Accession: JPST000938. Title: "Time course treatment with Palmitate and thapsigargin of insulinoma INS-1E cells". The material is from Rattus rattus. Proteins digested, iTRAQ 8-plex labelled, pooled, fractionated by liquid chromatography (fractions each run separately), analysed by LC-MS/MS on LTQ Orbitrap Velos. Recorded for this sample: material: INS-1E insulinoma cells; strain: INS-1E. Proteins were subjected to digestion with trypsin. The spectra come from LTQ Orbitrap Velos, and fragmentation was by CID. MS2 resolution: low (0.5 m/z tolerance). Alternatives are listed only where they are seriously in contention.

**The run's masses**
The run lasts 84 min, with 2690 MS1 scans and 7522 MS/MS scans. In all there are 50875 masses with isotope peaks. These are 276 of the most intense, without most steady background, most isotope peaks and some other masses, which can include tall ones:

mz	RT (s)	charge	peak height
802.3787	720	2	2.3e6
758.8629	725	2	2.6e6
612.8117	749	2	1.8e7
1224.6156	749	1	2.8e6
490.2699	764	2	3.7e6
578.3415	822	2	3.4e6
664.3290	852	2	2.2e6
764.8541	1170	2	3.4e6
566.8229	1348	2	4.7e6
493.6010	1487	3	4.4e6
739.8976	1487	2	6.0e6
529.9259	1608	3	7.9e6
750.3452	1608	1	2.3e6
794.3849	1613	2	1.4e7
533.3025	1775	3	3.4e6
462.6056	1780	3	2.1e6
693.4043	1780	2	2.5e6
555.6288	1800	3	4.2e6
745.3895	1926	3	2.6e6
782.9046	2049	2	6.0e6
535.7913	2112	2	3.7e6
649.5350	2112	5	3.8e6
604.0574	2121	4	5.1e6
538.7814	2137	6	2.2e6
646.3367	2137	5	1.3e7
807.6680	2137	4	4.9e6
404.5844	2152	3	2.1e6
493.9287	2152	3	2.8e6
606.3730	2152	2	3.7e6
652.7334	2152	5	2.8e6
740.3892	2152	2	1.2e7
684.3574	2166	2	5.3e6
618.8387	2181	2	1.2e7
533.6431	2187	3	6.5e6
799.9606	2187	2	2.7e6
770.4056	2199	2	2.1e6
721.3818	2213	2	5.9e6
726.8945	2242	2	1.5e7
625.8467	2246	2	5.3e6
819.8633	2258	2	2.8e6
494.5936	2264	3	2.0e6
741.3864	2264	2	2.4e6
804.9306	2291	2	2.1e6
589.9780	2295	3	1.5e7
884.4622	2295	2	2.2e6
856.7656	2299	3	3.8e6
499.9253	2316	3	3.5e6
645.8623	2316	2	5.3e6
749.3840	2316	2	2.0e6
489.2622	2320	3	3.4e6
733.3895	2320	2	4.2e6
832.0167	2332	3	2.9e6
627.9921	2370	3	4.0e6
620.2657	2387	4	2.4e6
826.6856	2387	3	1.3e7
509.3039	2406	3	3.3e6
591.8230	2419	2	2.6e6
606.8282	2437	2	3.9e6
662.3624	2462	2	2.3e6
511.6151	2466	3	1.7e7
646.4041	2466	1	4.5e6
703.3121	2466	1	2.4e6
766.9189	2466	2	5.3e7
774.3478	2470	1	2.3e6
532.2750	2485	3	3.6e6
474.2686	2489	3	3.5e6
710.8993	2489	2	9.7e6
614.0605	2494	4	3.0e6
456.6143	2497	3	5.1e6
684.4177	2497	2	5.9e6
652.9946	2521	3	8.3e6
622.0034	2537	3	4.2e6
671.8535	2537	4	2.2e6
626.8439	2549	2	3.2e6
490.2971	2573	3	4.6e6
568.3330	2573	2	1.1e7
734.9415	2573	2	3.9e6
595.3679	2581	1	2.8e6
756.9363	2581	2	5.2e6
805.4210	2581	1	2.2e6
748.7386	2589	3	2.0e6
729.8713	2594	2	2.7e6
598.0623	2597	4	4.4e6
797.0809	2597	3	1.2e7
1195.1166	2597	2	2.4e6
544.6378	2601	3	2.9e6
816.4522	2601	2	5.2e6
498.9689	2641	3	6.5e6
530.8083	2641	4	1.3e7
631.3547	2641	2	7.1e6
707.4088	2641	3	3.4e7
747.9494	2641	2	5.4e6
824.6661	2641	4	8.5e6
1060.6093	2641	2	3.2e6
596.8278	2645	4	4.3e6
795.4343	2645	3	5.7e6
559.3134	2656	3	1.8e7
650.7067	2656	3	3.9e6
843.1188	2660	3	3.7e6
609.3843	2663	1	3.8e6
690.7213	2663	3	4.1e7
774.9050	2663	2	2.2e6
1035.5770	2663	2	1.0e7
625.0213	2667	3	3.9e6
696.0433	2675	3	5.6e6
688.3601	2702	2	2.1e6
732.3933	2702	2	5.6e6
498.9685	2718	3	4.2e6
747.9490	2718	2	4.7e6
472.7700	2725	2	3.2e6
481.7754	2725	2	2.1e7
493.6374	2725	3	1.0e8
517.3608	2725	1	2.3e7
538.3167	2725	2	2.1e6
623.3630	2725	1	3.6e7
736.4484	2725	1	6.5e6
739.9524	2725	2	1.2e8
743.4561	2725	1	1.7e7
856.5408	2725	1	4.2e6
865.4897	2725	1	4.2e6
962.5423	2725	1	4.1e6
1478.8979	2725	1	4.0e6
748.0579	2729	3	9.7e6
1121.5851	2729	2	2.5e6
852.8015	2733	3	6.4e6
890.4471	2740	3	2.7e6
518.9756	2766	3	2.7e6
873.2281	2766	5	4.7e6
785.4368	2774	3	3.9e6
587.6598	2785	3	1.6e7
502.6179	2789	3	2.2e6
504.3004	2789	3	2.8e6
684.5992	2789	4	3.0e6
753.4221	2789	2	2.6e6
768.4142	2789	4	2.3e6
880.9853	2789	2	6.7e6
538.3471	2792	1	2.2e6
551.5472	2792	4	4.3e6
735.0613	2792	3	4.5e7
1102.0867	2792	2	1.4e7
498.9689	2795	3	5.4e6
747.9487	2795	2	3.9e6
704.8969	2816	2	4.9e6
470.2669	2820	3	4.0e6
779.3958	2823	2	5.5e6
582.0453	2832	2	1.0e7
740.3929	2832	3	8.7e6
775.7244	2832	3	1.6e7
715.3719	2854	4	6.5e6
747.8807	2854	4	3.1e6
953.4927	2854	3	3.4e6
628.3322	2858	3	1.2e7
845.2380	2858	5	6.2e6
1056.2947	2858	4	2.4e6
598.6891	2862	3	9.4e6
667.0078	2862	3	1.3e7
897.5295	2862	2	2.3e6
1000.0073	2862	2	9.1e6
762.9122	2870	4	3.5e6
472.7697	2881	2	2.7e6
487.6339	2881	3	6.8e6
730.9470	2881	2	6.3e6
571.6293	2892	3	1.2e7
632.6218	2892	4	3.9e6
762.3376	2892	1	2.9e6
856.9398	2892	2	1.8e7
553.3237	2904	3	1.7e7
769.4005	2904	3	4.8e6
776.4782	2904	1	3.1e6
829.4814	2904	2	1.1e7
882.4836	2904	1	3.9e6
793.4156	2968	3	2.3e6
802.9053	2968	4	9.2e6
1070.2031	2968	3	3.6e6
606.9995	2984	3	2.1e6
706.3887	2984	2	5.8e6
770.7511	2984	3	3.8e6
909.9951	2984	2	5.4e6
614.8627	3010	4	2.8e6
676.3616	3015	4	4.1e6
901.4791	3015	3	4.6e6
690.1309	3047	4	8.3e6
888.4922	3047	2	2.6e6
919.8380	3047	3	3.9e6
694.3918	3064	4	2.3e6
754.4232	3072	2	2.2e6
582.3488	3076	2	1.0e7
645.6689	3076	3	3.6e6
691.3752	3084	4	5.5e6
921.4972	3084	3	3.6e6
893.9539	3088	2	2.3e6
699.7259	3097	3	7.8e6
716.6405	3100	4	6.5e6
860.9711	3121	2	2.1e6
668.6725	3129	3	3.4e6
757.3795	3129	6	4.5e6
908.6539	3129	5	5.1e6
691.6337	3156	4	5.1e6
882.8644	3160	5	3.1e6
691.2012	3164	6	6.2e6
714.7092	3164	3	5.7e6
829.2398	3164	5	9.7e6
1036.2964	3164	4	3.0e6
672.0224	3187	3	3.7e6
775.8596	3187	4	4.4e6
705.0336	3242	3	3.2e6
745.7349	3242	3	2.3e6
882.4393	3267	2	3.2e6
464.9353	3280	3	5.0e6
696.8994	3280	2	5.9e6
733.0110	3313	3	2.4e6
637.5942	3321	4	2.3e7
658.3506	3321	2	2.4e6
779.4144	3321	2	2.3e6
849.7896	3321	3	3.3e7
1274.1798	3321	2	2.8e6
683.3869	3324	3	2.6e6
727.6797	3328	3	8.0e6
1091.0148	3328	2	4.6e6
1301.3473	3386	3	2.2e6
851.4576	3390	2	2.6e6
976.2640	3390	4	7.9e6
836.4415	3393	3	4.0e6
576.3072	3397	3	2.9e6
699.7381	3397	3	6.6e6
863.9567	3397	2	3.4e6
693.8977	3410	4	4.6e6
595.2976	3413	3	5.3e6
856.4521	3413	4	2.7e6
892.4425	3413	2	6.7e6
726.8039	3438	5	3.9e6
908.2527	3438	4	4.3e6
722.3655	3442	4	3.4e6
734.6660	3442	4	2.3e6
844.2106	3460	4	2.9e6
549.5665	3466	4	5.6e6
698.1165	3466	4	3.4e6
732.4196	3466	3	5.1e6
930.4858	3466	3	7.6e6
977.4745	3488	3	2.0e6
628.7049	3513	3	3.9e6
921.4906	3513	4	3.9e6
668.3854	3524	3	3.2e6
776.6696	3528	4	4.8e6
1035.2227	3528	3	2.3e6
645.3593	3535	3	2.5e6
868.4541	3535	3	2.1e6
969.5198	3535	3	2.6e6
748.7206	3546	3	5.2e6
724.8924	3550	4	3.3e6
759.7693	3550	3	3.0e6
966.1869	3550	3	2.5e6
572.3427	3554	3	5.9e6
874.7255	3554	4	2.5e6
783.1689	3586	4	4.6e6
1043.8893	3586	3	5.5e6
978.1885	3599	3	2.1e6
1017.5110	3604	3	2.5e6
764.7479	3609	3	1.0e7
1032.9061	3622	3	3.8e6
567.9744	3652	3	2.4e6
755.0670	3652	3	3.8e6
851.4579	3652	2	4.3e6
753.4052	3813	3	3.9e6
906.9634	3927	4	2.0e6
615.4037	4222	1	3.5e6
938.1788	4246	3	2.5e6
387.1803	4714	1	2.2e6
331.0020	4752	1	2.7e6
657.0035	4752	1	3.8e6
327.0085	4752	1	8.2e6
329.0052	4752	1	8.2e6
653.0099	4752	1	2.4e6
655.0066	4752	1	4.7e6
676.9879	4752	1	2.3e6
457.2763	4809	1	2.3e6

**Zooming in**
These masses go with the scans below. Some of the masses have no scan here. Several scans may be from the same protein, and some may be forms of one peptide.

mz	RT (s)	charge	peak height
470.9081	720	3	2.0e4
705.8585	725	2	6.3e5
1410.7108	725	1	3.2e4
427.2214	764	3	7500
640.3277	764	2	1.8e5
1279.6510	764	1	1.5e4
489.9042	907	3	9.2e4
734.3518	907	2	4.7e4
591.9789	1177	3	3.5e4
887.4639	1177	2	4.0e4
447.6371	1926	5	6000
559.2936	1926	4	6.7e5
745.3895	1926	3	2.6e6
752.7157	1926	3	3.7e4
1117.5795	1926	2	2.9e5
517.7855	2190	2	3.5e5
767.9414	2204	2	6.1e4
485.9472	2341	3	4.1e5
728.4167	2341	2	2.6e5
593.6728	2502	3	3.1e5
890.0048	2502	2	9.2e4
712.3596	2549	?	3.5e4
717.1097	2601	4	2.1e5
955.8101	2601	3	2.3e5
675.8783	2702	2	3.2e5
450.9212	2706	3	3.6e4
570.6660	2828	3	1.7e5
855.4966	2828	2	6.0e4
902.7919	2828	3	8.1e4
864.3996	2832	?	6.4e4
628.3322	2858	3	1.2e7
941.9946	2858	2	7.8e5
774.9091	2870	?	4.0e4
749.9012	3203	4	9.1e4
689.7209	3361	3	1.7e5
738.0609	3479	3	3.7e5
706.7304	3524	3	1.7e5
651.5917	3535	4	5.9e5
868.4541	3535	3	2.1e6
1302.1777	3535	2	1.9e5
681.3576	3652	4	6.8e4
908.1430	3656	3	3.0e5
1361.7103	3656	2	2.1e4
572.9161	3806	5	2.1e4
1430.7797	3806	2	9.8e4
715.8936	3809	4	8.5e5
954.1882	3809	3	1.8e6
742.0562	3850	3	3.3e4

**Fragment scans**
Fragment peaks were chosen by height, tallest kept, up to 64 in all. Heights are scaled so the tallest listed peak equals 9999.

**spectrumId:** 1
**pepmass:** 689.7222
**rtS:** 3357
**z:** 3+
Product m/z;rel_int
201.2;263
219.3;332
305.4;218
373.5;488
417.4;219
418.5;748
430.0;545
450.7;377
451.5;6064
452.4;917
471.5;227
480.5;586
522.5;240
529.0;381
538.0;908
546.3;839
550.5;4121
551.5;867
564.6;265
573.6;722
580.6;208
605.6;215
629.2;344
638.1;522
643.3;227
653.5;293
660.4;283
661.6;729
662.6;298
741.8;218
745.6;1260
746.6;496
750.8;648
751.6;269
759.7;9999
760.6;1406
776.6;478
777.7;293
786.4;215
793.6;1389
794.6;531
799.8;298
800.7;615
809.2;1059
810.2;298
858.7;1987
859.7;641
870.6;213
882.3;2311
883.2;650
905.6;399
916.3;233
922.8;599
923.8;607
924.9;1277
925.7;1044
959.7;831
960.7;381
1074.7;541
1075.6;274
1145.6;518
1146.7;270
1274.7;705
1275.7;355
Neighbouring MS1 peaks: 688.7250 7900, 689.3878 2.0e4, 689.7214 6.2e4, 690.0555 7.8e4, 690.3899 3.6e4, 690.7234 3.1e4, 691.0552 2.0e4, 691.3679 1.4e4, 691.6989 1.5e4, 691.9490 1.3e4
Assignment: [+304.2054]-LQQALTDAENEVK[+304.2054]
Confidence: 99%
Protein: Similar to thyroid hormone receptor interactor 11 (LOC314393, A6JEJ2, Rattus norvegicus)
Fragment assignments: b1 418.5; y1 451.5; y1 isotope 452.4; b6^2+ 480.5; b7^2+ 538.0; y2 550.5; y2 isotope 551.5; b8^2+ 573.6; y8^2+ 605.6; b9^2+ 638.1; y3-H2O 661.6; y3-H2O isotope 662.6; b4 745.6; b4 isotope 746.6; b11^2+ 759.7; y4-NH3 776.6; y4-NH3 isotope 777.7; y4 793.6; y4 isotope 794.6; b12^2+ 809.2; b5 858.7; b5 isotope 859.7; y5-NH3 905.6; y5 922.8; b6 959.7; b6 isotope 960.7; b7 1074.7; b7 isotope 1075.6; b9 1274.7; b9 isotope 1275.7

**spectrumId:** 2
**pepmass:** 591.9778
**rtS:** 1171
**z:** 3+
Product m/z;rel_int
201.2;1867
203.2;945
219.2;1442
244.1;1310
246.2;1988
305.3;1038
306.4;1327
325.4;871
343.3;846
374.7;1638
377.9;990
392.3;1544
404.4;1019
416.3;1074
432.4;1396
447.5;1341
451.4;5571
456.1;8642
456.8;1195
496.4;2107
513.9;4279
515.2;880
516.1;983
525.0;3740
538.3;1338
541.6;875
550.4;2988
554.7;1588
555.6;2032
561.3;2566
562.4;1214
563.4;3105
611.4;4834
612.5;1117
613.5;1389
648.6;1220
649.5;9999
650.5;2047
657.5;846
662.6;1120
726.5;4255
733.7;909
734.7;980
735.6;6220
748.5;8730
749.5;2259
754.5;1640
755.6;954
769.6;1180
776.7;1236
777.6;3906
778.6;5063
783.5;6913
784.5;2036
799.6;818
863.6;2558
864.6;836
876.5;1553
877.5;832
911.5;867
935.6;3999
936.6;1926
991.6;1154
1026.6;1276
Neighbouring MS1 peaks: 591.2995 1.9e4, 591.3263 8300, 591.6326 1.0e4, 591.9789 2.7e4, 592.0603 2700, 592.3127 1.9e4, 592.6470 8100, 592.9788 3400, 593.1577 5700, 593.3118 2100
Assignment: [+304.2054]-SSAVVDQGDC[+57.0215]K[+304.2054]
Confidence: 99%
Protein: Pleckstrin homology domain interacting protein (Phip, F1M3B3, Rattus norvegicus)
Fragment assignments: y2^2+ 306.4; b5^2+ 374.7; b1 392.3; b6^2+ 432.4; y1 451.4; y5^2+ 456.1; b7^2+ 496.4; y6^2+ 513.9; b8^2+ 525.0; b3 550.4; y7^2+ 563.4; y2 611.4; y2 isotope 612.5; y9^2+ 648.6; b4 649.5; b4 isotope 650.5; b10^2+ 662.6; y3 726.5; b5 748.5; b5 isotope 749.5; y4 783.5; y4 isotope 784.5; b6 863.6; b6 isotope 864.6; y5 911.5; b7 991.6; y6 1026.6

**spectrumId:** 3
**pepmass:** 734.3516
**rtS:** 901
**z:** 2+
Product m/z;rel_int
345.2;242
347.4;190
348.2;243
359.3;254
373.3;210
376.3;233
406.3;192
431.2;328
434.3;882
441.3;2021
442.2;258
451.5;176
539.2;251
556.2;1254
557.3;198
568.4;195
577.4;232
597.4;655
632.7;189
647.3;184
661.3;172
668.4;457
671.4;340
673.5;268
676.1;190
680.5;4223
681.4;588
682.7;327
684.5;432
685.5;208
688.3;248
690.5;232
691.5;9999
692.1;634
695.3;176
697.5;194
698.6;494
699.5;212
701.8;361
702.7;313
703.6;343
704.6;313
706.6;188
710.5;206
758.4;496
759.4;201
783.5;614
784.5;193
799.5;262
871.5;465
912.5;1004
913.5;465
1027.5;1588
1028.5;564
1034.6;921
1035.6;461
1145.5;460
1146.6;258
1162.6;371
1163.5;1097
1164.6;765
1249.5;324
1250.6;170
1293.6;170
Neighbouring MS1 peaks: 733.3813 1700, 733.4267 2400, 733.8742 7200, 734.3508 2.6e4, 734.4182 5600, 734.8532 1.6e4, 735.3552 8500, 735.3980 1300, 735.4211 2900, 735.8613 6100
Assignment: [+304.2054]-EYISDDHER
Confidence: 99%
Protein: E3 ubiquitin-protein ligase (Ubr1, D5MTG9, Rattus norvegicus)
Fragment assignments: a1 406.3; b1 434.3; y3 441.3; y3 isotope 442.2; y4-NH3 539.2; y4 556.2; y4 isotope 557.3; b2 597.4; y5 671.4; b3 710.5; y6 758.4; y6 isotope 759.4; y7 871.5; b5 912.5; b5 isotope 913.5; b6 1027.5; b6 isotope 1028.5; y8 1034.6; y8 isotope 1035.6; b7 1164.6; b8 1293.6

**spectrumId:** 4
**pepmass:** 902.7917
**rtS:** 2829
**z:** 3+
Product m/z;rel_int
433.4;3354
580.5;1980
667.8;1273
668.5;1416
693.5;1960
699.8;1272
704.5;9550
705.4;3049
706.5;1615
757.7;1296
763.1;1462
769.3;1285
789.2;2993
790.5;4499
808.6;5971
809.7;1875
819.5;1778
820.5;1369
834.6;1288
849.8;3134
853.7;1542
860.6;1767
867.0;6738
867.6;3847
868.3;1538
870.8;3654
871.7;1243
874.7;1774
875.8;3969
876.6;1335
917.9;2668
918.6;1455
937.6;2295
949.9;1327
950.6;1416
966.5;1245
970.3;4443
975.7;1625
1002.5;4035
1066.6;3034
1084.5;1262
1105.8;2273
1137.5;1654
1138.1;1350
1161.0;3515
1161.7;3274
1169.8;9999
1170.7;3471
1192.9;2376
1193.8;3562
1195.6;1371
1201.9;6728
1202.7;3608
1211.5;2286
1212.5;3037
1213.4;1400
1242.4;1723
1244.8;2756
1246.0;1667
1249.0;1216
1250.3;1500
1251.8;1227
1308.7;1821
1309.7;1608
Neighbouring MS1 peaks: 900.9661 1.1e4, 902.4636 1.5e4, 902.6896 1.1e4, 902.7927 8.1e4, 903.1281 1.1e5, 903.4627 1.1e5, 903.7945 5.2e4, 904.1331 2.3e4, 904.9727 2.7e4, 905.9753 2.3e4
Assignment: [+304.2054]-QFIDEELEK[+304.2054]M[+15.9949]DC[+57.0215]IQQR
Confidence: 99%
Protein: Histone-lysine N-methyltransferase SETDB1 (Setdb1, D4A081, Rattus norvegicus)
Fragment assignments: b1 433.4; b2 580.5; b3 693.5; y5 704.5; y5 isotope 705.4; b4-H2O 790.5; b4 808.6; b4 isotope 809.7; y6 819.5; b5 937.6; y12^2+ 949.9; y7 966.5; b11^2+ 1002.5; b6 1066.6; b7-H2O 1161.7; b8 1308.7; b8 isotope 1309.7

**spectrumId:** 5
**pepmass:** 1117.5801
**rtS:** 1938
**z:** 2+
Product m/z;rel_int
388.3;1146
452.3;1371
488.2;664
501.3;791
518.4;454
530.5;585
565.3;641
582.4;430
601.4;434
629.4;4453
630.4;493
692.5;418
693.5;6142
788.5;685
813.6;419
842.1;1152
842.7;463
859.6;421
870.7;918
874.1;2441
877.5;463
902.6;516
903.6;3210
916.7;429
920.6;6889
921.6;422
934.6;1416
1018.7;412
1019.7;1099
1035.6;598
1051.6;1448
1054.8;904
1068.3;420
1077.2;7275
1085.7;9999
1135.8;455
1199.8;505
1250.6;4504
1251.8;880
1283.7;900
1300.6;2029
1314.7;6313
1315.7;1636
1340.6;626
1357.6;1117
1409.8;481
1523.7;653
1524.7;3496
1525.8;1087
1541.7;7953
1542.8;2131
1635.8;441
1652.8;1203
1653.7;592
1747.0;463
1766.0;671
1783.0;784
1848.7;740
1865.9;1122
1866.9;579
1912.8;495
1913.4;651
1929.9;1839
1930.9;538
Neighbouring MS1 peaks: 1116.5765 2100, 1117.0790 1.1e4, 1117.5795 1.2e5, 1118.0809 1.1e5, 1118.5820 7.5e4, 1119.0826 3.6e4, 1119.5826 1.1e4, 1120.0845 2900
Assignment: [+304.2054]-M[+15.9949]LQPSGPPADK[+304.2054]PEEN
Confidence: 99%
Protein: Splicing factor 3B subunit 5 (Sf3b5, A6JP52, Rattus norvegicus)
Fragment assignments: b1 452.3; y4 488.2; b2 565.3; b3 693.5; b5-H2O 859.6; b11^2+ 874.1; b5 877.5; y5-H2O 902.6; y5-NH3 903.6; y5 920.6; y5 isotope 921.6; b6 934.6; y6 1035.6; b14^2+ 1051.6; b9 1199.8; y9-NH3 1283.7; y9 1300.6; b10 1314.7; b10 isotope 1315.7; y10-NH3 1340.6; y10 1357.6; y12-H2O 1523.7; y12-NH3 1524.7; y12-NH3 isotope 1525.8; y12 1541.7; y12 isotope 1542.8; y13-NH3 1652.8; y13-NH3 isotope 1653.7; b11 1747.0; y14-NH3 1766.0; y14 1783.0

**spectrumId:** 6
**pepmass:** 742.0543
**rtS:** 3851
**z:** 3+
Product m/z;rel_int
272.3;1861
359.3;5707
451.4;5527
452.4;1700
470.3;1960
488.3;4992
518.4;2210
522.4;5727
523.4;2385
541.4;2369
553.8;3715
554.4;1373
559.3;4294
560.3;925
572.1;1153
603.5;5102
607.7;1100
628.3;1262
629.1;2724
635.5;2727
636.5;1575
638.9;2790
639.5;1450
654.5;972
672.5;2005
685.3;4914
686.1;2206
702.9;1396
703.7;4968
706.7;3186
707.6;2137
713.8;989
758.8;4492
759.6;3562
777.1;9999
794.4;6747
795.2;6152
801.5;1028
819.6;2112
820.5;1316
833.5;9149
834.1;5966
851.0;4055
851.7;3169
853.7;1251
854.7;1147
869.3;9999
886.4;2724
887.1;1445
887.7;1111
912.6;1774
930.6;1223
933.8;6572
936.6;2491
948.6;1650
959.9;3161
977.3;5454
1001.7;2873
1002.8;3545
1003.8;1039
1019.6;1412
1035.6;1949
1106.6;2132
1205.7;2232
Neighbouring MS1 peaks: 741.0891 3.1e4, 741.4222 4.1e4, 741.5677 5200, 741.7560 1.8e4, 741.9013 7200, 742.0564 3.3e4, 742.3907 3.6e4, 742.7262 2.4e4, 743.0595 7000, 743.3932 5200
Assignment: [+304.2054]-LTC[+57.0215]EGAVAVAEFIAESPR
Confidence: 99%
Protein: Protein phosphatase 1 regulatory subunit 37 (Ppp1r37, B2RYF1, Rattus norvegicus)
Fragment assignments: y2 272.3; y3 359.3; y4-H2O 470.3; y4 488.3; y5-H2O 541.4; y5 559.3; y5 isotope 560.3; b9^2+ 603.5; b10^2+ 638.9; y6-H2O 654.5; y6 672.5; b11^2+ 703.7; b12^2+ 777.1; y7-H2O 801.5; y7 819.6; y7 isotope 820.5; b13^2+ 833.5; y16^2+ 853.7; b14^2+ 869.3; y8-H2O 930.6; b15^2+ 933.8; b6 936.6; y8 948.6; b16^2+ 977.3; y9 1019.6; b7 1035.6; b8 1106.6; b9 1205.7

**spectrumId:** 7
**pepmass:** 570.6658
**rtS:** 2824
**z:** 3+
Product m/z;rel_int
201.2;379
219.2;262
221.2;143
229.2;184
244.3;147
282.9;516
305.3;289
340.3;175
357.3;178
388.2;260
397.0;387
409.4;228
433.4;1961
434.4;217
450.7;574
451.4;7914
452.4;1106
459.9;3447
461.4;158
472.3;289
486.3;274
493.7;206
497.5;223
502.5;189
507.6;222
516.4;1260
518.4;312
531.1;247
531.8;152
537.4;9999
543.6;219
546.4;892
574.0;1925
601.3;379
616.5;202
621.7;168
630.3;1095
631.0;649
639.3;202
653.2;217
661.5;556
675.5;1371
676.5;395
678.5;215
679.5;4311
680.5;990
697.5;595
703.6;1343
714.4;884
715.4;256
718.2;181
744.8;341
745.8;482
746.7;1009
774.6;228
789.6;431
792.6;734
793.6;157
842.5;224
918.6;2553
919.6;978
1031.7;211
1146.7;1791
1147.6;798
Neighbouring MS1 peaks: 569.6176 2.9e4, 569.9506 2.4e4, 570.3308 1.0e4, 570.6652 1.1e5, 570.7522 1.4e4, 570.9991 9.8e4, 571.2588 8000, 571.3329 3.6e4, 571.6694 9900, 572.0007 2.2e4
Assignment: [+304.2054]-QLENELDLK[+304.2054]
Confidence: 99%
Protein: Golgi SNAP receptor complex member 1 (Gosr1, Q62931, Rattus norvegicus)
Fragment assignments: y2^2+ 282.9; y4^2+ 397.0; b1 433.4; y1 451.4; y1 isotope 452.4; b5^2+ 459.9; b6^2+ 516.4; b2 546.4; b7^2+ or y7-H2O^2+ 574.0; b8^2+ or y8-H2O^2+ 630.3; y3-H2O 661.5; b3 675.5; b3 isotope 676.5; y3 679.5; y3 isotope 680.5; y4-H2O 774.6; b4 789.6; y4 792.6; y4 isotope 793.6; b5 918.6; b5 isotope 919.6; b6 1031.7; b7 1146.7; b7 isotope 1147.6

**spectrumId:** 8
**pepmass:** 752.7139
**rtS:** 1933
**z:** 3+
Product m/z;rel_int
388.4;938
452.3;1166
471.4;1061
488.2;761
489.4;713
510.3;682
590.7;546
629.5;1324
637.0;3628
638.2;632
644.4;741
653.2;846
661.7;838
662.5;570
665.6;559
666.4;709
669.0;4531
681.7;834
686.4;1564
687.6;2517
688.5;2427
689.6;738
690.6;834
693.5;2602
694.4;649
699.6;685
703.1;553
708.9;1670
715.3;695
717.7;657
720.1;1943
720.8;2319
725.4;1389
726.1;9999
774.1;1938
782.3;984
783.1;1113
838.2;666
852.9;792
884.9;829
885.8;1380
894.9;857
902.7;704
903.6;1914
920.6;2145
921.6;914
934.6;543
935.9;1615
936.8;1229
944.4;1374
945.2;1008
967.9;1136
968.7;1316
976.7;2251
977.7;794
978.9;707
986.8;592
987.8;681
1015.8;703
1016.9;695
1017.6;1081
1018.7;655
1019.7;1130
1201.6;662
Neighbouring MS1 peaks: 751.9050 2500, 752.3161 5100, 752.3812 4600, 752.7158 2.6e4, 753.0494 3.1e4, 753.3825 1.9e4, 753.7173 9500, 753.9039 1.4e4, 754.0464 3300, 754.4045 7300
Assignment: no confident match

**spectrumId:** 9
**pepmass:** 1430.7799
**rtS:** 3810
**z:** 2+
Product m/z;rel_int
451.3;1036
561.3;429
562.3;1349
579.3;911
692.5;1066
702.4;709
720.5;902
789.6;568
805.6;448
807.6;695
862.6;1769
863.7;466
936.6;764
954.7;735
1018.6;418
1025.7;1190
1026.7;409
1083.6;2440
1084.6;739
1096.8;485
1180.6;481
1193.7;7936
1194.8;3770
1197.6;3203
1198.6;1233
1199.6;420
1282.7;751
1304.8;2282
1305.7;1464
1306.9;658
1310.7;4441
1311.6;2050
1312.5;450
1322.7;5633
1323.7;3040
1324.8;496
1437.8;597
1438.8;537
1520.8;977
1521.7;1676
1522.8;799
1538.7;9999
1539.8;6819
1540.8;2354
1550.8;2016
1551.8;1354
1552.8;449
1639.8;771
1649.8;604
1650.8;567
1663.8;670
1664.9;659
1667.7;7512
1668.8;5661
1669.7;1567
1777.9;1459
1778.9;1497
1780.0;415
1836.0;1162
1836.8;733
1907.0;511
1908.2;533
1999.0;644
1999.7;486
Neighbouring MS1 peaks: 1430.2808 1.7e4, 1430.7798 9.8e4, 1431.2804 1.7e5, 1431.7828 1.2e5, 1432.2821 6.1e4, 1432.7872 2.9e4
Assignment: [+304.2054]-SLSQSFENLLDEPAYGLIQK[+304.2054]
Confidence: 99%
Protein: TBC1 domain family member 15 (Tbc1d15, A6IGK4, Rattus norvegicus)
Fragment assignments: y1 451.3; y2-H2O 561.3; y2-NH3 562.3; y2 579.3; y3 692.5; b4-H2O 702.4; b4 720.5; b5-H2O 789.6; y4 805.6; b5 807.6; y5 862.6; y5 isotope 863.7; b6-H2O 936.6; y15-H2O^2+ 1018.6; y6 1025.7; y6 isotope 1026.7; b7 1083.6; b7 isotope 1084.6; y7 1096.8; b8-NH3 1180.6; y8 1193.7; y8 isotope 1194.8; b8 1197.6; b8 isotope 1198.6; a9 1282.7; y9-H2O 1304.8; b9 1310.7; b9 isotope 1311.6; y9 1322.7; y9 isotope 1323.7; y10 1437.8; y10 isotope 1438.8; b11-H2O 1520.8; b11-NH3 1521.7; b11-NH3 isotope 1522.8; b11 1538.7; b11 isotope 1539.8; y11 1550.8; y11 isotope 1551.8; a12 1639.8; b12-H2O 1649.8; y12 1663.8; y12 isotope 1664.9; b12 1667.7; b12 isotope 1668.8; y13 1777.9; y13 isotope 1778.9; b14 1836.0; b14 isotope 1836.8; y14 1907.0; y14 isotope 1908.2; b15 1999.0

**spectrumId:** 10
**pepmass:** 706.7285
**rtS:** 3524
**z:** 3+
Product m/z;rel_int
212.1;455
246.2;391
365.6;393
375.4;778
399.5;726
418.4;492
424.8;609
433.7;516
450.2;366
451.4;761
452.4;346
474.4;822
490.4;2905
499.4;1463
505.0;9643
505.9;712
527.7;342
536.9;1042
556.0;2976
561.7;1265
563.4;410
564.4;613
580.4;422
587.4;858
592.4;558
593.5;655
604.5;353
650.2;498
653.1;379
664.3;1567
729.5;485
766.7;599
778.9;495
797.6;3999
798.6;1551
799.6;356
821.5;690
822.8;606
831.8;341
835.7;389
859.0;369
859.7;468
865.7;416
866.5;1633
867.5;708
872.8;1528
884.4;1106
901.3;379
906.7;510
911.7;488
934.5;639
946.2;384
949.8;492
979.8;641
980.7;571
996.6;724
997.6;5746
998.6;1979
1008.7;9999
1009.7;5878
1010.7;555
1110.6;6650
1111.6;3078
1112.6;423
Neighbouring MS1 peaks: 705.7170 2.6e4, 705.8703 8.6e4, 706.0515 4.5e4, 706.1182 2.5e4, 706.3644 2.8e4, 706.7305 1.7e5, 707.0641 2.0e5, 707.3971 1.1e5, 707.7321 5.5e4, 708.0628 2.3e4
Assignment: [+304.2054]-M[+15.9949]EDTSLLPNPIIVSIR
Confidence: 99%
Protein: TBC1 domain family, member 8 (Tbc1d8, F1LWZ7, Rattus norvegicus)
Fragment assignments: y3 375.4; y4 474.4; b6^2+ 499.4; y9^2+ 505.0; b7^2+ 556.0; y10^2+ 561.7; b2-H2O 563.4; y5 587.4; b8^2+ 604.5; y7 797.6; y7 isotope 798.6; b5-H2O 866.5; b5-H2O isotope 867.5; b13^2+ 872.8; b5 884.4; y8 911.7; b6 997.6; b6 isotope 998.6; y9 1008.7; y9 isotope 1009.7; b7 1110.6; b7 isotope 1111.6

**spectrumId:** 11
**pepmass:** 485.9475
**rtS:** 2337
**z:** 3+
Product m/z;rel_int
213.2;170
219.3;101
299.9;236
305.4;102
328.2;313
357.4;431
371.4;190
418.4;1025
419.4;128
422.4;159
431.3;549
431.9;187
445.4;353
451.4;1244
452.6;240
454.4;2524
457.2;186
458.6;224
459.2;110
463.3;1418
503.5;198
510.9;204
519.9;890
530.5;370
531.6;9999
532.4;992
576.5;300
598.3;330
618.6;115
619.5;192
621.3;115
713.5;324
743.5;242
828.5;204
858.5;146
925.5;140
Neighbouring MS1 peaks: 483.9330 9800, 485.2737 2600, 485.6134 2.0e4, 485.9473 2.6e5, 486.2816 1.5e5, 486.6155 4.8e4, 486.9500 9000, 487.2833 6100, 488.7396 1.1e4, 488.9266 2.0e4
Assignment: [+304.2054]-LLPDDM[+15.9949]K[+304.2054]
Confidence: 99%
Protein: Long-chain-fatty-acid--CoA ligase 5 (Acsl5, O88813, Rattus norvegicus)
Fragment assignments: y2^2+ 299.9; y3^2+ 357.4; b1 418.4; b1 isotope 419.4; y1 451.4; y1 isotope 452.6; y5-H2O^2+ 454.4; y5^2+ 463.3; y6-H2O^2+ 510.9; y6^2+ 519.9; b2 531.6; y2 598.3; y3 713.5; b4 743.5; y4 828.5; b5 858.5

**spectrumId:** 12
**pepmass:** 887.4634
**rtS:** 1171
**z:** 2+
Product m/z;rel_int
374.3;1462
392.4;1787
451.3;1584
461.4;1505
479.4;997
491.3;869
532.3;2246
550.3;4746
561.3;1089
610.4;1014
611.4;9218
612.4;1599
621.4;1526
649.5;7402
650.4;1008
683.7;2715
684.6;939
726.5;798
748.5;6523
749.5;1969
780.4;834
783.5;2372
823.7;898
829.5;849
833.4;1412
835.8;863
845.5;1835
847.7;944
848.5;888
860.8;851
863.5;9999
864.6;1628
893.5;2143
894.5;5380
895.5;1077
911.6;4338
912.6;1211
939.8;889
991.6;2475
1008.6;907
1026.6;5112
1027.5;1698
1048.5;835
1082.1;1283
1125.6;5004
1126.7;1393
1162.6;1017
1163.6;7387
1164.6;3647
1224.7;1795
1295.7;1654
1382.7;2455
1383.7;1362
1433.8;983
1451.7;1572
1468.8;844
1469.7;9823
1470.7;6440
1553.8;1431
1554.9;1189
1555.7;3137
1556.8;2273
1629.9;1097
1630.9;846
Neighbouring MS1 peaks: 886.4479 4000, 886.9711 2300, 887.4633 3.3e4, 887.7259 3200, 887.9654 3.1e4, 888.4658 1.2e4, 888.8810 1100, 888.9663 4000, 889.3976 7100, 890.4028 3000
The same neutral mass as scan 2, at another charge and at about the same time. The peaks in common include scan 2's b5, b6, b7, y2, y3, y4, y5 and y6.
Assignment: [+304.2054]-SSAVVDQGDC[+57.0215]K[+304.2054]
Confidence: 99%
Protein: Pleckstrin homology domain interacting protein (Phip, F1M3B3, Rattus norvegicus)
Fragment assignments: b1 392.4; a2 or y1 451.3; b2-H2O 461.4; b2 479.4; b3-H2O 532.3; b3 550.3; y2 611.4; y2 isotope 612.4; a4 621.4; b4 649.5; b4 isotope 650.4; y3 726.5; b5 748.5; b5 isotope 749.5; y4 783.5; b6-H2O 845.5; b6 863.5; b6 isotope 864.6; y5-H2O 893.5; y5-NH3 894.5; y5-NH3 isotope 895.5; y5 911.6; y5 isotope 912.6; b7 991.6; y6-H2O 1008.6; y6 1026.6; y6 isotope 1027.5; b8 1048.5; y7 1125.6; y7 isotope 1126.7; b9 1163.6; b9 isotope 1164.6; y8 1224.7; y9 1295.7; y10 1382.7; y10 isotope 1383.7

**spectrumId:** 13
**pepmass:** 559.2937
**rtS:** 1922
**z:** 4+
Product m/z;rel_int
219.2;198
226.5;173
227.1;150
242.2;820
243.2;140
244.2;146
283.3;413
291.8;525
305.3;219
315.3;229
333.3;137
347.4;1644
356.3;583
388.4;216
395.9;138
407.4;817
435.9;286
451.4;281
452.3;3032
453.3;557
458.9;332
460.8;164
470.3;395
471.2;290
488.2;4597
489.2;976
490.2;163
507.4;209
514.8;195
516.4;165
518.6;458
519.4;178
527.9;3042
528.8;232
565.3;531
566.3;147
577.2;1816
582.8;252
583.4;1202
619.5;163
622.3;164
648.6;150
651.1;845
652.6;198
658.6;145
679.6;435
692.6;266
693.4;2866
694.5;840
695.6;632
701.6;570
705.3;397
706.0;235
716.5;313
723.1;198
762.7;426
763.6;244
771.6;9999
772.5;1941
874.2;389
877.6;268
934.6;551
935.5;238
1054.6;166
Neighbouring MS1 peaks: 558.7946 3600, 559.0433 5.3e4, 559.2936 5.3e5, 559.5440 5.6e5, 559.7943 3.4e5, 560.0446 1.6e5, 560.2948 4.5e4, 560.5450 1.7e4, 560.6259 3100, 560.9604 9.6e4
The same neutral mass as scan 5, at another charge and at about the same time. Shared peaks include scan 5's b1, b2, b3, b5, b6, b11^2+ and y4.
Assignment: [+304.2054]-M[+15.9949]LQPSGPPADK[+304.2054]PEEN
Confidence: 99%
Protein: Splicing factor 3B subunit 5 (Sf3b5, A6JP52, Rattus norvegicus)
Fragment assignments: b3^2+ 347.4; b1 452.3; b1 isotope 453.3; y4-H2O 470.3; y4 488.2; y4 isotope 489.2; b7-H2O^2+ 507.4; b2 565.3; b2 isotope 566.3; y9^2+ 651.1; y10^2+ 679.6; b3 693.4; b3 isotope 694.5; y12^2+ 771.6; b11^2+ 874.2; b5 877.6; b6 934.6; b6 isotope 935.5

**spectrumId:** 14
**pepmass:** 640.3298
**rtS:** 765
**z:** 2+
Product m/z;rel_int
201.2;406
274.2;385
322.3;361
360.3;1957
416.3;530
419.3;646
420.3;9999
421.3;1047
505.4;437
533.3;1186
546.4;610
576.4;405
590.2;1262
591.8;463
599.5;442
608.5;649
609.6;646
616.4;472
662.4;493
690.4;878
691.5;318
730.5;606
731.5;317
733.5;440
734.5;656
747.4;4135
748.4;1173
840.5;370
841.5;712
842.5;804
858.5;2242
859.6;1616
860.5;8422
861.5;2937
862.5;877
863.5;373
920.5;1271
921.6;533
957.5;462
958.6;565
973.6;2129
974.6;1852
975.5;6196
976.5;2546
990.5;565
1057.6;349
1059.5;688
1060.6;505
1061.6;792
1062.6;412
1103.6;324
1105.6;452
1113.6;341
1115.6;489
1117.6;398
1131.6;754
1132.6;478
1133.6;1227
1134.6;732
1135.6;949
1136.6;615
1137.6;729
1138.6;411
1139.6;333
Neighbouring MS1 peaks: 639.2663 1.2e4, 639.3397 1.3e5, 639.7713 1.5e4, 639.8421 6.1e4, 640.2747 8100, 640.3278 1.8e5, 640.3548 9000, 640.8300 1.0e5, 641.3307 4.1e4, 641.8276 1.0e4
Assignment: [+304.2054]-DLGGSGEGGAR
Confidence: 99%
Protein: NLR family member X1 (Nlrx1, Q5FVQ8, Rattus norvegicus)
Fragment assignments: y4 360.3; b1 420.3; b1 isotope 421.3; a2 505.4; b2 533.3; y6 546.4; y7-NH3 616.4; y8 690.4; y8 isotope 691.5; y9-NH3 730.5; y9-NH3 isotope 731.5; b5 734.5; y9 747.4; y9 isotope 748.4; y10-H2O 842.5; y10 860.5; y10 isotope 861.5; b7 920.5; b7 isotope 921.6; b10 1105.6

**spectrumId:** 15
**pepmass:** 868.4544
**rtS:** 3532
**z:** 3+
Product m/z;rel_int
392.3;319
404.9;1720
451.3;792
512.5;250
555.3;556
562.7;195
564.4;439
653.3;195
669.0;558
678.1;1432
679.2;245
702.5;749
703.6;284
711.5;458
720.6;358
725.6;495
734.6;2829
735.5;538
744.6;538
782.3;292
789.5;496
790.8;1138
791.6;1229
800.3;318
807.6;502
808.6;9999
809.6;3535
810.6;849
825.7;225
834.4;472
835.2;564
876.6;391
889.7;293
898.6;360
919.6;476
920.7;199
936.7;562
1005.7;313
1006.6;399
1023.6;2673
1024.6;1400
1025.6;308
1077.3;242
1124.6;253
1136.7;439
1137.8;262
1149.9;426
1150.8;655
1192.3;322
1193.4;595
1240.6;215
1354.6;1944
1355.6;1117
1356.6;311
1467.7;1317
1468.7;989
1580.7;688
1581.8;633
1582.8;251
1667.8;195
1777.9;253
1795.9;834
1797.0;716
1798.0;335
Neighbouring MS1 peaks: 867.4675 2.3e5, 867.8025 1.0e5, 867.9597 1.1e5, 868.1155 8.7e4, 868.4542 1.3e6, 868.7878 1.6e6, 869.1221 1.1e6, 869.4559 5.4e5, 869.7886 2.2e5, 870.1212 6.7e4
Assignment: [+304.2054]-SYFSSFTDDIISQPM[+15.9949]LK[+304.2054]
Confidence: 99%
Protein: Mitochondrial import receptor subunit TOM70 (Tomm70, Q75Q39, Rattus norvegicus)
Fragment assignments: b1 392.3; y4^2+ 404.9; y1 451.3; b2 555.3; y2 564.4; b9^2+ 678.1; b3 702.5; b3 isotope 703.6; y3 711.5; b10^2+ 734.6; b4 789.5; b11^2+ or y11^2+ 790.8; y4 808.6; y4 isotope 809.6; b12^2+ 834.4; b5 876.6; b13^2+ 898.6; y5-NH3 919.6; y5-NH3 isotope 920.7; y5 936.7; y6 1023.6; y6 isotope 1024.6; b16^2+ 1077.3; b7 1124.6; y7 1136.7; y7 isotope 1137.8; b9 1354.6; b9 isotope 1355.6; b10 1467.7; b10 isotope 1468.7; b12 1667.8; b13-H2O 1777.9; b13 1795.9

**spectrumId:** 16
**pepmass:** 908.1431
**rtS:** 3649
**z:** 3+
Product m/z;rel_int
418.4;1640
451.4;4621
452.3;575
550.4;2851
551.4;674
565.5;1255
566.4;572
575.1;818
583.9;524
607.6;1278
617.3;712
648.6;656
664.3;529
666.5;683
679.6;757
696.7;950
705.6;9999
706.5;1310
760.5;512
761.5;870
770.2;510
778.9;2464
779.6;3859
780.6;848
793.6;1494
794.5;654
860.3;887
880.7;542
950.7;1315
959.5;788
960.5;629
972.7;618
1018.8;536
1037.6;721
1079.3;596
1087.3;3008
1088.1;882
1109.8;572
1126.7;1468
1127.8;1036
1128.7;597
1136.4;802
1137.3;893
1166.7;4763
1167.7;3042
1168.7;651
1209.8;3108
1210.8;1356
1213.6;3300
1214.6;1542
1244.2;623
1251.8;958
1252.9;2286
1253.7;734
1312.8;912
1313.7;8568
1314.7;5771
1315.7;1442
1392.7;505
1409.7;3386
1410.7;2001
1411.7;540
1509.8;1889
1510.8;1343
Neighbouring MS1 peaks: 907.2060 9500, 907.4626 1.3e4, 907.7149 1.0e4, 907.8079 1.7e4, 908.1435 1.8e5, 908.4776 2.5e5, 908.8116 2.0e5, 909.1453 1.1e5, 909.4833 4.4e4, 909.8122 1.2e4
Assignment: [+304.2054]-IFTLGNSEFPVSW[+31.9898]DNEVK[+304.2054]
Confidence: 85%
Protein: Actin-histidine N-methyltransferase (Setd3, G3V6U9, Rattus norvegicus)
Fragment assignments: b1 418.4; y1 451.4; y1 isotope 452.3; y2 550.4; y2 isotope 551.4; b2 565.5; b2 isotope 566.4; y7^2+ 607.6; b3 666.5; y3 679.6; y9^2+ 705.6; b4-H2O 761.5; y10^2+ 778.9; b4 779.6; b4 isotope 780.6; y4 793.6; y4 isotope 794.5; b6 950.7; y14^2+ 972.7; b7 1037.6; b16^2+ 1087.3; y6 1126.7; y6 isotope 1127.8; b8 1166.7; b8 isotope 1167.7; y7 1213.6; y7 isotope 1214.6; y8 1312.8; b9 1313.7; b9 isotope 1314.7; y9 1409.7; y9 isotope 1410.7; b11 1509.8; b11 isotope 1510.8

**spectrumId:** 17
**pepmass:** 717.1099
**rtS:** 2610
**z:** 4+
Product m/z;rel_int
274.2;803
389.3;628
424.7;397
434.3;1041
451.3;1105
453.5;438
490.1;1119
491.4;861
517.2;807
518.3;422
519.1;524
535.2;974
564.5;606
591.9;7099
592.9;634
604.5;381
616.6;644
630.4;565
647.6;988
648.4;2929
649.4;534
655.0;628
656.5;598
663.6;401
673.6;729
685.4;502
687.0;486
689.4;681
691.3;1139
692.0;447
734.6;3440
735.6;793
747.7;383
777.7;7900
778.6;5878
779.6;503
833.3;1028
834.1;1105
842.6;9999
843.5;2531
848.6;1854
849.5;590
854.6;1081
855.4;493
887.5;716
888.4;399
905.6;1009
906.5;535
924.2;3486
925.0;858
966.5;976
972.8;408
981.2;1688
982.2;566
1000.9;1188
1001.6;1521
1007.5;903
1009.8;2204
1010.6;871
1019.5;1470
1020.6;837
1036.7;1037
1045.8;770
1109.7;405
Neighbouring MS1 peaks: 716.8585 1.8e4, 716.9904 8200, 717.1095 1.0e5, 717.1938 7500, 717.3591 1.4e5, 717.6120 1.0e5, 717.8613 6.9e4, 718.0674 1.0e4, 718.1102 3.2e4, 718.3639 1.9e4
Assignment: [+304.2054]-ETLEAGNYESPM[+15.9949]ELC[+57.0215]K[+304.2054]DVR
Confidence: 99%
Protein: Pleckstrin homology domain interacting protein (Phip, F1M3B3, Rattus norvegicus)
Fragment assignments: y2 274.2; y3 389.3; b1 434.3; y9^3+ 490.1; y5^2+ 491.4; b2-H2O 517.2; b2 535.2; b8^2+ 591.9; b3-H2O 630.4; b9-H2O^2+ 647.6; b3 648.4; b3 isotope 649.4; b9^2+ 656.5; y9^2+ 734.6; y10^2+ or y17^3+ 777.7; y11^2+ 842.6; b5 848.6; b5 isotope 849.5; b6-H2O 887.5; b6-H2O isotope 888.4; b6 905.6; b6 isotope 906.5; y12^2+ 924.2; y13^2+ 981.2; b7-H2O 1001.6; y14^2+ 1009.8; b7 1019.5; b7 isotope 1020.6; y16^2+ 1109.7

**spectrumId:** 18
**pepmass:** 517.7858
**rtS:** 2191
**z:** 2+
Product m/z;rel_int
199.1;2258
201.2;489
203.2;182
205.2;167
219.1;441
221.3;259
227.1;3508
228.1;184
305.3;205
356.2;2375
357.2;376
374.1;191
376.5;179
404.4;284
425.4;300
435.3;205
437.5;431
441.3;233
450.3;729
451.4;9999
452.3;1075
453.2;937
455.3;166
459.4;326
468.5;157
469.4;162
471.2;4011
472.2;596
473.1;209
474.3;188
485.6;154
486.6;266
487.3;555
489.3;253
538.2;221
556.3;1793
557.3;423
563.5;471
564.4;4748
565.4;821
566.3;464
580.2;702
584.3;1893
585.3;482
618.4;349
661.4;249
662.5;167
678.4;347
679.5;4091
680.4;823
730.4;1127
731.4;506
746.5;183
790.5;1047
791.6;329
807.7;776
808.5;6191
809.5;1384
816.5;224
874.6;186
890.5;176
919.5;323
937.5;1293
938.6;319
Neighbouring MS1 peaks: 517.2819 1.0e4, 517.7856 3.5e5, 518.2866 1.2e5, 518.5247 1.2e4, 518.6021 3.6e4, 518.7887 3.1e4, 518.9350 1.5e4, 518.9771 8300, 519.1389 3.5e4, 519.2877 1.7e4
Assignment: unidentified

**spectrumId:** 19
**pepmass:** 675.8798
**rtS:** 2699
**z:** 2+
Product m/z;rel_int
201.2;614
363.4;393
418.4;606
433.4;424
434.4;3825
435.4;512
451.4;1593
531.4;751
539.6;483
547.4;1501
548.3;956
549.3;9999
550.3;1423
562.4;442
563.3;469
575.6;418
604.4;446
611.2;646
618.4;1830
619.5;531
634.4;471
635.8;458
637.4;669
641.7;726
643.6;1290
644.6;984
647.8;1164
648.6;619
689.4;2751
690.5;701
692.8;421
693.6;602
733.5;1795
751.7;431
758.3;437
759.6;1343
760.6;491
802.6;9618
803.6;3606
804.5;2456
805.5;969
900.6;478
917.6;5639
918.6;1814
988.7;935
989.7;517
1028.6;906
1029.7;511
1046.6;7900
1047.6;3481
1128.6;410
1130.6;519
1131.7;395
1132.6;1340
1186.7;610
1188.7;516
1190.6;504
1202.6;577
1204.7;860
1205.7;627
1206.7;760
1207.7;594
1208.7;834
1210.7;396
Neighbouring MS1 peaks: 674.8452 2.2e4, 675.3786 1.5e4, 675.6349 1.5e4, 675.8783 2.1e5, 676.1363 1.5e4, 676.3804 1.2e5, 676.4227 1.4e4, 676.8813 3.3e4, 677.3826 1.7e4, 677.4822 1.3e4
Assignment: [+304.2054]-EDLAALASTR
Confidence: 99%
Protein: 5-azacytidine induced gene 1 (Predicted), isoform CRA_a (Cep131, A6HLA8, Rattus norvegicus)
Fragment assignments: y4 or b1 434.4; b2-H2O 531.4; y5 547.4; b2 549.3; b2 isotope 550.3; y6 618.4; y6 isotope 619.5; a3 634.4; y7 689.4; y7 isotope 690.5; b4 733.5; y8 802.6; y8 isotope 803.6; b5 804.5; b5 isotope 805.5; y9 917.6; y9 isotope 918.6; b7 988.7; b7 isotope 989.7

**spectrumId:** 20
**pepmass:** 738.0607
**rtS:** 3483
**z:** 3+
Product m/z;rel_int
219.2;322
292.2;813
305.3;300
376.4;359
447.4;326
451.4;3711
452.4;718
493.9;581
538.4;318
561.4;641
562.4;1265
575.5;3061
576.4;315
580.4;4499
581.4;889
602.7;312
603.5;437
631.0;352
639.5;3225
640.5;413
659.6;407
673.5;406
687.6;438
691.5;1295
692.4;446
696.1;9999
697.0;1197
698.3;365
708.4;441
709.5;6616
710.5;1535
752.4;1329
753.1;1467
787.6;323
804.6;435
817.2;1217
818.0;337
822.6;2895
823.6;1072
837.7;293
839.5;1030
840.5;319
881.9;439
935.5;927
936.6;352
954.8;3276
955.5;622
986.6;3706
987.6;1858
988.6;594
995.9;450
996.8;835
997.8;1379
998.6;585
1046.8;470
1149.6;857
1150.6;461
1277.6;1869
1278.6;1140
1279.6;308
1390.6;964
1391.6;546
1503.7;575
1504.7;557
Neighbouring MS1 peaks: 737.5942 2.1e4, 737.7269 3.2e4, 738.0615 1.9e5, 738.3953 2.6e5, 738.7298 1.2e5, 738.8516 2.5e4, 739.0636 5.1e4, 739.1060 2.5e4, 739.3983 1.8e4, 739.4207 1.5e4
Assignment: [+304.2054]-AANYDFYQLLEEK[+304.2054]
Confidence: 99%
Protein: Nonsense-mediated mRNA decay factor SMG8 (Smg8, D3ZQ80, Rattus norvegicus)
Fragment assignments: b1 376.4; b2 447.4; y1 451.4; y1 isotope 452.4; b6^2+ 493.9; b3 561.4; y2-H2O 562.4; b7^2+ 575.5; y2 580.4; y2 isotope 581.4; b8^2+ 639.5; y8^2+ 687.6; y3-H2O 691.5; b9^2+ 696.1; y3 709.5; y3 isotope 710.5; b10^2+ 752.4; y4-H2O 804.6; b11^2+ 817.2; y4 822.6; y4 isotope 823.6; b5 839.5; b5 isotope 840.5; y5 935.5; y5 isotope 936.6; b6 986.6; b6 isotope 987.6; b7 1149.6; b7 isotope 1150.6; b8 1277.6; b8 isotope 1278.6; b9 1390.6; b9 isotope 1391.6; b10 1503.7; b10 isotope 1504.7

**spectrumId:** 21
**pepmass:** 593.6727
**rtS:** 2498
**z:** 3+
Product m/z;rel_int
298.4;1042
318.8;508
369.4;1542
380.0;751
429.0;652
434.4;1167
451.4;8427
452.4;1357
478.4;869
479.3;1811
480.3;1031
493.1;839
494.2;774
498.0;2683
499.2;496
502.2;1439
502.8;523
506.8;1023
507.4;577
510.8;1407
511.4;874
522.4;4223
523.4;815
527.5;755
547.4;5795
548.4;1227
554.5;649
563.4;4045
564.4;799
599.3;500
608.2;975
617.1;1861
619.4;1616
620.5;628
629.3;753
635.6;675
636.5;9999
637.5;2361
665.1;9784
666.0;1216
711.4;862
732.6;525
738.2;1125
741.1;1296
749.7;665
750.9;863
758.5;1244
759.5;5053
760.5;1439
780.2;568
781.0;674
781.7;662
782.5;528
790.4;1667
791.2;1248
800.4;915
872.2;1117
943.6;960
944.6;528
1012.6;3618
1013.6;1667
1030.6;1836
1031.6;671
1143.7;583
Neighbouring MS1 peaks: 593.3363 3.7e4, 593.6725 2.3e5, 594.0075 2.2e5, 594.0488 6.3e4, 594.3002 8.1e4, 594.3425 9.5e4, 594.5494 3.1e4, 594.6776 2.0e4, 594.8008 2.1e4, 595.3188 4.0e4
Assignment: [+304.2054]-EIPDPSSINAK[+304.2054]
Confidence: 99%
Protein: Plasma membrane calcium-transporting ATPase 2 (Atp2b2, P11506, Rattus norvegicus)
Fragment assignments: y3^2+ 318.8; b5^2+ 429.0; b1 434.4; y1 451.4; y1 isotope 452.4; b7-H2O^2+ 506.8; y7^2+ 510.8; y2 522.4; y2 isotope 523.4; b2 547.4; b2 isotope 548.4; b8-H2O^2+ 563.4; y9^2+ 617.1; y3-NH3 619.4; b9^2+ 629.3; y3 636.5; y3 isotope 637.5; b10^2+ 665.1; y4-NH3 732.6; y4 749.7; b4 759.5; b4 isotope 760.5; b6 943.6; b6 isotope 944.6; b7-H2O 1012.6; b7-H2O isotope 1013.6; b7 1030.6; b7 isotope 1031.6; b8 1143.7

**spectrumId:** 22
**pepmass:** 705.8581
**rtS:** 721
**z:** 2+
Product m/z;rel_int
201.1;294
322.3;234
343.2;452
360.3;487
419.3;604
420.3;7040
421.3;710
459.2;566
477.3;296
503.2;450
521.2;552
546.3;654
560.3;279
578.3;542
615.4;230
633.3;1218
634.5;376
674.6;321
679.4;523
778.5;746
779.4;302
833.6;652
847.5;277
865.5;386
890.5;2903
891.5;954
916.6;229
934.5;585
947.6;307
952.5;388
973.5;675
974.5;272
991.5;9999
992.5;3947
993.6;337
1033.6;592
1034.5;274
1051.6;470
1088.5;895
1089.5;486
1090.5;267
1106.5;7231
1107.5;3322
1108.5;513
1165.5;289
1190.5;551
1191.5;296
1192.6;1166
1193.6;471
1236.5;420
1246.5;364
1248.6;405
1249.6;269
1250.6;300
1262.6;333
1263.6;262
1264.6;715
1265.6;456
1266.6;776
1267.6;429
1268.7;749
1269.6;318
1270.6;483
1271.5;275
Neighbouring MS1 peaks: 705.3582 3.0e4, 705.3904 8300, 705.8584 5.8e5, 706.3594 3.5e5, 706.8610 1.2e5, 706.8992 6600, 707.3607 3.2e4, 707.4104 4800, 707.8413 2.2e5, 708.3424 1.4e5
Assignment: [+304.2054]-DTGEASSVGGAR
Confidence: 99%
Protein: BMS1 ribosome biogenesis factor (Bms1, A0A096MJ94, Rattus norvegicus)
Fragment assignments: y4-NH3 343.2; y4 360.3; b1 420.3; b1 isotope 421.3; y5 459.2; b2-H2O 503.2; b2 521.2; y6 546.3; b3-H2O 560.3; b3 578.3; y7-H2O 615.4; y7 633.3; y7 isotope 634.5; a4 679.4; b5 778.5; b5 isotope 779.4; y9 833.6; b6-H2O 847.5; b6 865.5; y10 890.5; y10 isotope 891.5; b7-H2O 934.5; b7 952.5; y11-H2O 973.5; y11 991.5; y11 isotope 992.5; b8-H2O 1033.6; b8-H2O isotope 1034.5; b8 1051.6; b10 1165.5; b11 1236.5

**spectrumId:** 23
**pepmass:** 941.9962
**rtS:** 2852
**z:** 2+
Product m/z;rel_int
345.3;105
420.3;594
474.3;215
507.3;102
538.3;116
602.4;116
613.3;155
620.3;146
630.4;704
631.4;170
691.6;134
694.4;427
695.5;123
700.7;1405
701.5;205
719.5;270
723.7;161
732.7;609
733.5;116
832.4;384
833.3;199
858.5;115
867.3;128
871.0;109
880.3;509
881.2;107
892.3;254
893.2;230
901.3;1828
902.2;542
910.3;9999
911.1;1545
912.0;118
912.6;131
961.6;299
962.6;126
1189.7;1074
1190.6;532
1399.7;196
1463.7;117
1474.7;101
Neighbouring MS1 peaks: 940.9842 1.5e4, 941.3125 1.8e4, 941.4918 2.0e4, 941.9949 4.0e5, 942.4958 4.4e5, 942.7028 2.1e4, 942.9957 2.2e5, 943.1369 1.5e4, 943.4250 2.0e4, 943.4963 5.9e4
Assignment: [+304.2054]-DSIVLELDREM[+15.9949]SR
Confidence: 90%
Protein: Coatomer subunit epsilon (Cope, A6KA59, Rattus norvegicus)
Fragment assignments: b1 420.3; b2 507.3; y4 538.3; b3-H2O 602.4; b3 620.3; y5 694.4; y5 isotope 695.5; b4 719.5; y12^2+ 732.7; b6 961.6; b6 isotope 962.6; b8 1189.7; b8 isotope 1190.6

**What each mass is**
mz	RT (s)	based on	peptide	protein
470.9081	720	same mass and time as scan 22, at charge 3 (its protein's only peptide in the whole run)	[+304.2054]-DTGEASSVGGAR	Bms1 (rests on one peptide)
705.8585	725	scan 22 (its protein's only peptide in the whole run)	[+304.2054]-DTGEASSVGGAR	Bms1 (rests on one peptide)
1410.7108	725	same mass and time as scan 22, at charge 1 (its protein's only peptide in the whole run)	[+304.2054]-DTGEASSVGGAR	Bms1 (rests on one peptide)
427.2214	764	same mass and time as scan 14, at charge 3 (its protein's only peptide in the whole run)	[+304.2054]-DLGGSGEGGAR	Nlrx1 (rests on one peptide)
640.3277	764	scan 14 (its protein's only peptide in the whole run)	[+304.2054]-DLGGSGEGGAR	Nlrx1 (rests on one peptide)
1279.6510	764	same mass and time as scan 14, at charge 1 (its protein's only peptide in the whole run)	[+304.2054]-DLGGSGEGGAR	Nlrx1 (rests on one peptide)
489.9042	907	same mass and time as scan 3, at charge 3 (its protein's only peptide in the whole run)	[+304.2054]-EYISDDHER	Ubr1 (rests on one peptide)
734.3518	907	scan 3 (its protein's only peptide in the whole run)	[+304.2054]-EYISDDHER	Ubr1 (rests on one peptide)
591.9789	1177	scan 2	[+304.2054]-SSAVVDQGDC[+57.0215]K[+304.2054]	Phip
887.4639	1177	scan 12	[+304.2054]-SSAVVDQGDC[+57.0215]K[+304.2054]	Phip
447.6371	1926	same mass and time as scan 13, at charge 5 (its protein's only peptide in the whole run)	[+304.2054]-M[+15.9949]LQPSGPPADK[+304.2054]PEEN	Sf3b5 (rests on one peptide)
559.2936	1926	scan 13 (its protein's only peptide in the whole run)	[+304.2054]-M[+15.9949]LQPSGPPADK[+304.2054]PEEN	Sf3b5 (rests on one peptide)
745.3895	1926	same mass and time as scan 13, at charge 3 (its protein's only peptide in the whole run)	[+304.2054]-M[+15.9949]LQPSGPPADK[+304.2054]PEEN	Sf3b5 (rests on one peptide)
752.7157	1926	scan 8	not assigned	-
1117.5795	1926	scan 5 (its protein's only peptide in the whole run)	[+304.2054]-M[+15.9949]LQPSGPPADK[+304.2054]PEEN	Sf3b5 (rests on one peptide)
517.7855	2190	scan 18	not assigned	-
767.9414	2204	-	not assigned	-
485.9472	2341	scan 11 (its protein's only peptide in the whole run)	[+304.2054]-LLPDDM[+15.9949]K[+304.2054]	Acsl5 (rests on one peptide)
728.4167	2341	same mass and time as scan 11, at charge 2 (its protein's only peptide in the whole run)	[+304.2054]-LLPDDM[+15.9949]K[+304.2054]	Acsl5 (rests on one peptide)
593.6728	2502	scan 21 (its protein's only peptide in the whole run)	[+304.2054]-EIPDPSSINAK[+304.2054]	Atp2b2 (rests on one peptide)
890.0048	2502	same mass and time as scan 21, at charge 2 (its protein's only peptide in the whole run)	[+304.2054]-EIPDPSSINAK[+304.2054]	Atp2b2 (rests on one peptide)
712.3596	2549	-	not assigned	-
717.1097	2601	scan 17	[+304.2054]-ETLEAGNYESPM[+15.9949]ELC[+57.0215]K[+304.2054]DVR	Phip
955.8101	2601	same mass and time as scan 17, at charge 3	[+304.2054]-ETLEAGNYESPM[+15.9949]ELC[+57.0215]K[+304.2054]DVR	Phip
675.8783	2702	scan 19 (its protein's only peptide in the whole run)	[+304.2054]-EDLAALASTR	Cep131 (rests on one peptide)
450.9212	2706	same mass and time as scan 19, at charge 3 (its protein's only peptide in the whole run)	[+304.2054]-EDLAALASTR	Cep131 (rests on one peptide)
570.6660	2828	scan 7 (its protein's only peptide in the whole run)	[+304.2054]-QLENELDLK[+304.2054]	Gosr1 (rests on one peptide)
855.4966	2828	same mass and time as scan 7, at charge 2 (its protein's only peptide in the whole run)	[+304.2054]-QLENELDLK[+304.2054]	Gosr1 (rests on one peptide)
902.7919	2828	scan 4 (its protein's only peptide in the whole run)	[+304.2054]-QFIDEELEK[+304.2054]M[+15.9949]DC[+57.0215]IQQR	Setdb1 (rests on one peptide)
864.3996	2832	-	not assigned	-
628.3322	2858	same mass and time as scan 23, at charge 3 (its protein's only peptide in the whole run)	[+304.2054]-DSIVLELDREM[+15.9949]SR	Cope (rests on one peptide)
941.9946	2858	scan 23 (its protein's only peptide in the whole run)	[+304.2054]-DSIVLELDREM[+15.9949]SR	Cope (rests on one peptide)
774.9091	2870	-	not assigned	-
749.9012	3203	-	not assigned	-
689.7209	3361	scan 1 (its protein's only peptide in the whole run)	[+304.2054]-LQQALTDAENEVK[+304.2054]	Similar to thyroid hormone receptor interactor 11 (A6JEJ2) (rests on one peptide)
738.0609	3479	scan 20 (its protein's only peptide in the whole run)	[+304.2054]-AANYDFYQLLEEK[+304.2054]	Smg8 (rests on one peptide)
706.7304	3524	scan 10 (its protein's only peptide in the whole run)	[+304.2054]-M[+15.9949]EDTSLLPNPIIVSIR	Tbc1d8 (rests on one peptide)
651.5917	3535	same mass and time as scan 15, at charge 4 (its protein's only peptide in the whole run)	[+304.2054]-SYFSSFTDDIISQPM[+15.9949]LK[+304.2054]	Tomm70 (rests on one peptide)
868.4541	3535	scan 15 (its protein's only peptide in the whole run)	[+304.2054]-SYFSSFTDDIISQPM[+15.9949]LK[+304.2054]	Tomm70 (rests on one peptide)
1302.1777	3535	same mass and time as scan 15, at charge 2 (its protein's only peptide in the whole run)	[+304.2054]-SYFSSFTDDIISQPM[+15.9949]LK[+304.2054]	Tomm70 (rests on one peptide)
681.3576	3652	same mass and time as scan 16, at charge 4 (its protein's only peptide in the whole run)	[+304.2054]-IFTLGNSEFPVSW[+31.9898]DNEVK[+304.2054]	Setd3 (rests on one peptide)
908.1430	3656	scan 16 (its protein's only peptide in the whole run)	[+304.2054]-IFTLGNSEFPVSW[+31.9898]DNEVK[+304.2054]	Setd3 (rests on one peptide)
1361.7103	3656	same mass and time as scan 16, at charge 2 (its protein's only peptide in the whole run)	[+304.2054]-IFTLGNSEFPVSW[+31.9898]DNEVK[+304.2054]	Setd3 (rests on one peptide)
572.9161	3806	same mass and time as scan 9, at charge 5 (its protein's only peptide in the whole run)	[+304.2054]-SLSQSFENLLDEPAYGLIQK[+304.2054]	Tbc1d15 (rests on one peptide)
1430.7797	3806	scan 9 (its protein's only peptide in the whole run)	[+304.2054]-SLSQSFENLLDEPAYGLIQK[+304.2054]	Tbc1d15 (rests on one peptide)
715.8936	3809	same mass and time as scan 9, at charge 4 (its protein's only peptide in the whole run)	[+304.2054]-SLSQSFENLLDEPAYGLIQK[+304.2054]	Tbc1d15 (rests on one peptide)
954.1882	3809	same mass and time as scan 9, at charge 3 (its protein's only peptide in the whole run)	[+304.2054]-SLSQSFENLLDEPAYGLIQK[+304.2054]	Tbc1d15 (rests on one peptide)
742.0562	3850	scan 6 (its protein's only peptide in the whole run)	[+304.2054]-LTC[+57.0215]EGAVAVAEFIAESPR	Ppp1r37 (rests on one peptide)

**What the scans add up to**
- Scans 2, 12 and 17: 2 peptides of Pleckstrin homology domain interacting protein (Phip, F1M3B3, Rattus norvegicus). These scans cover residues 1376-1394 and 1611-1621 of its 1830 residues.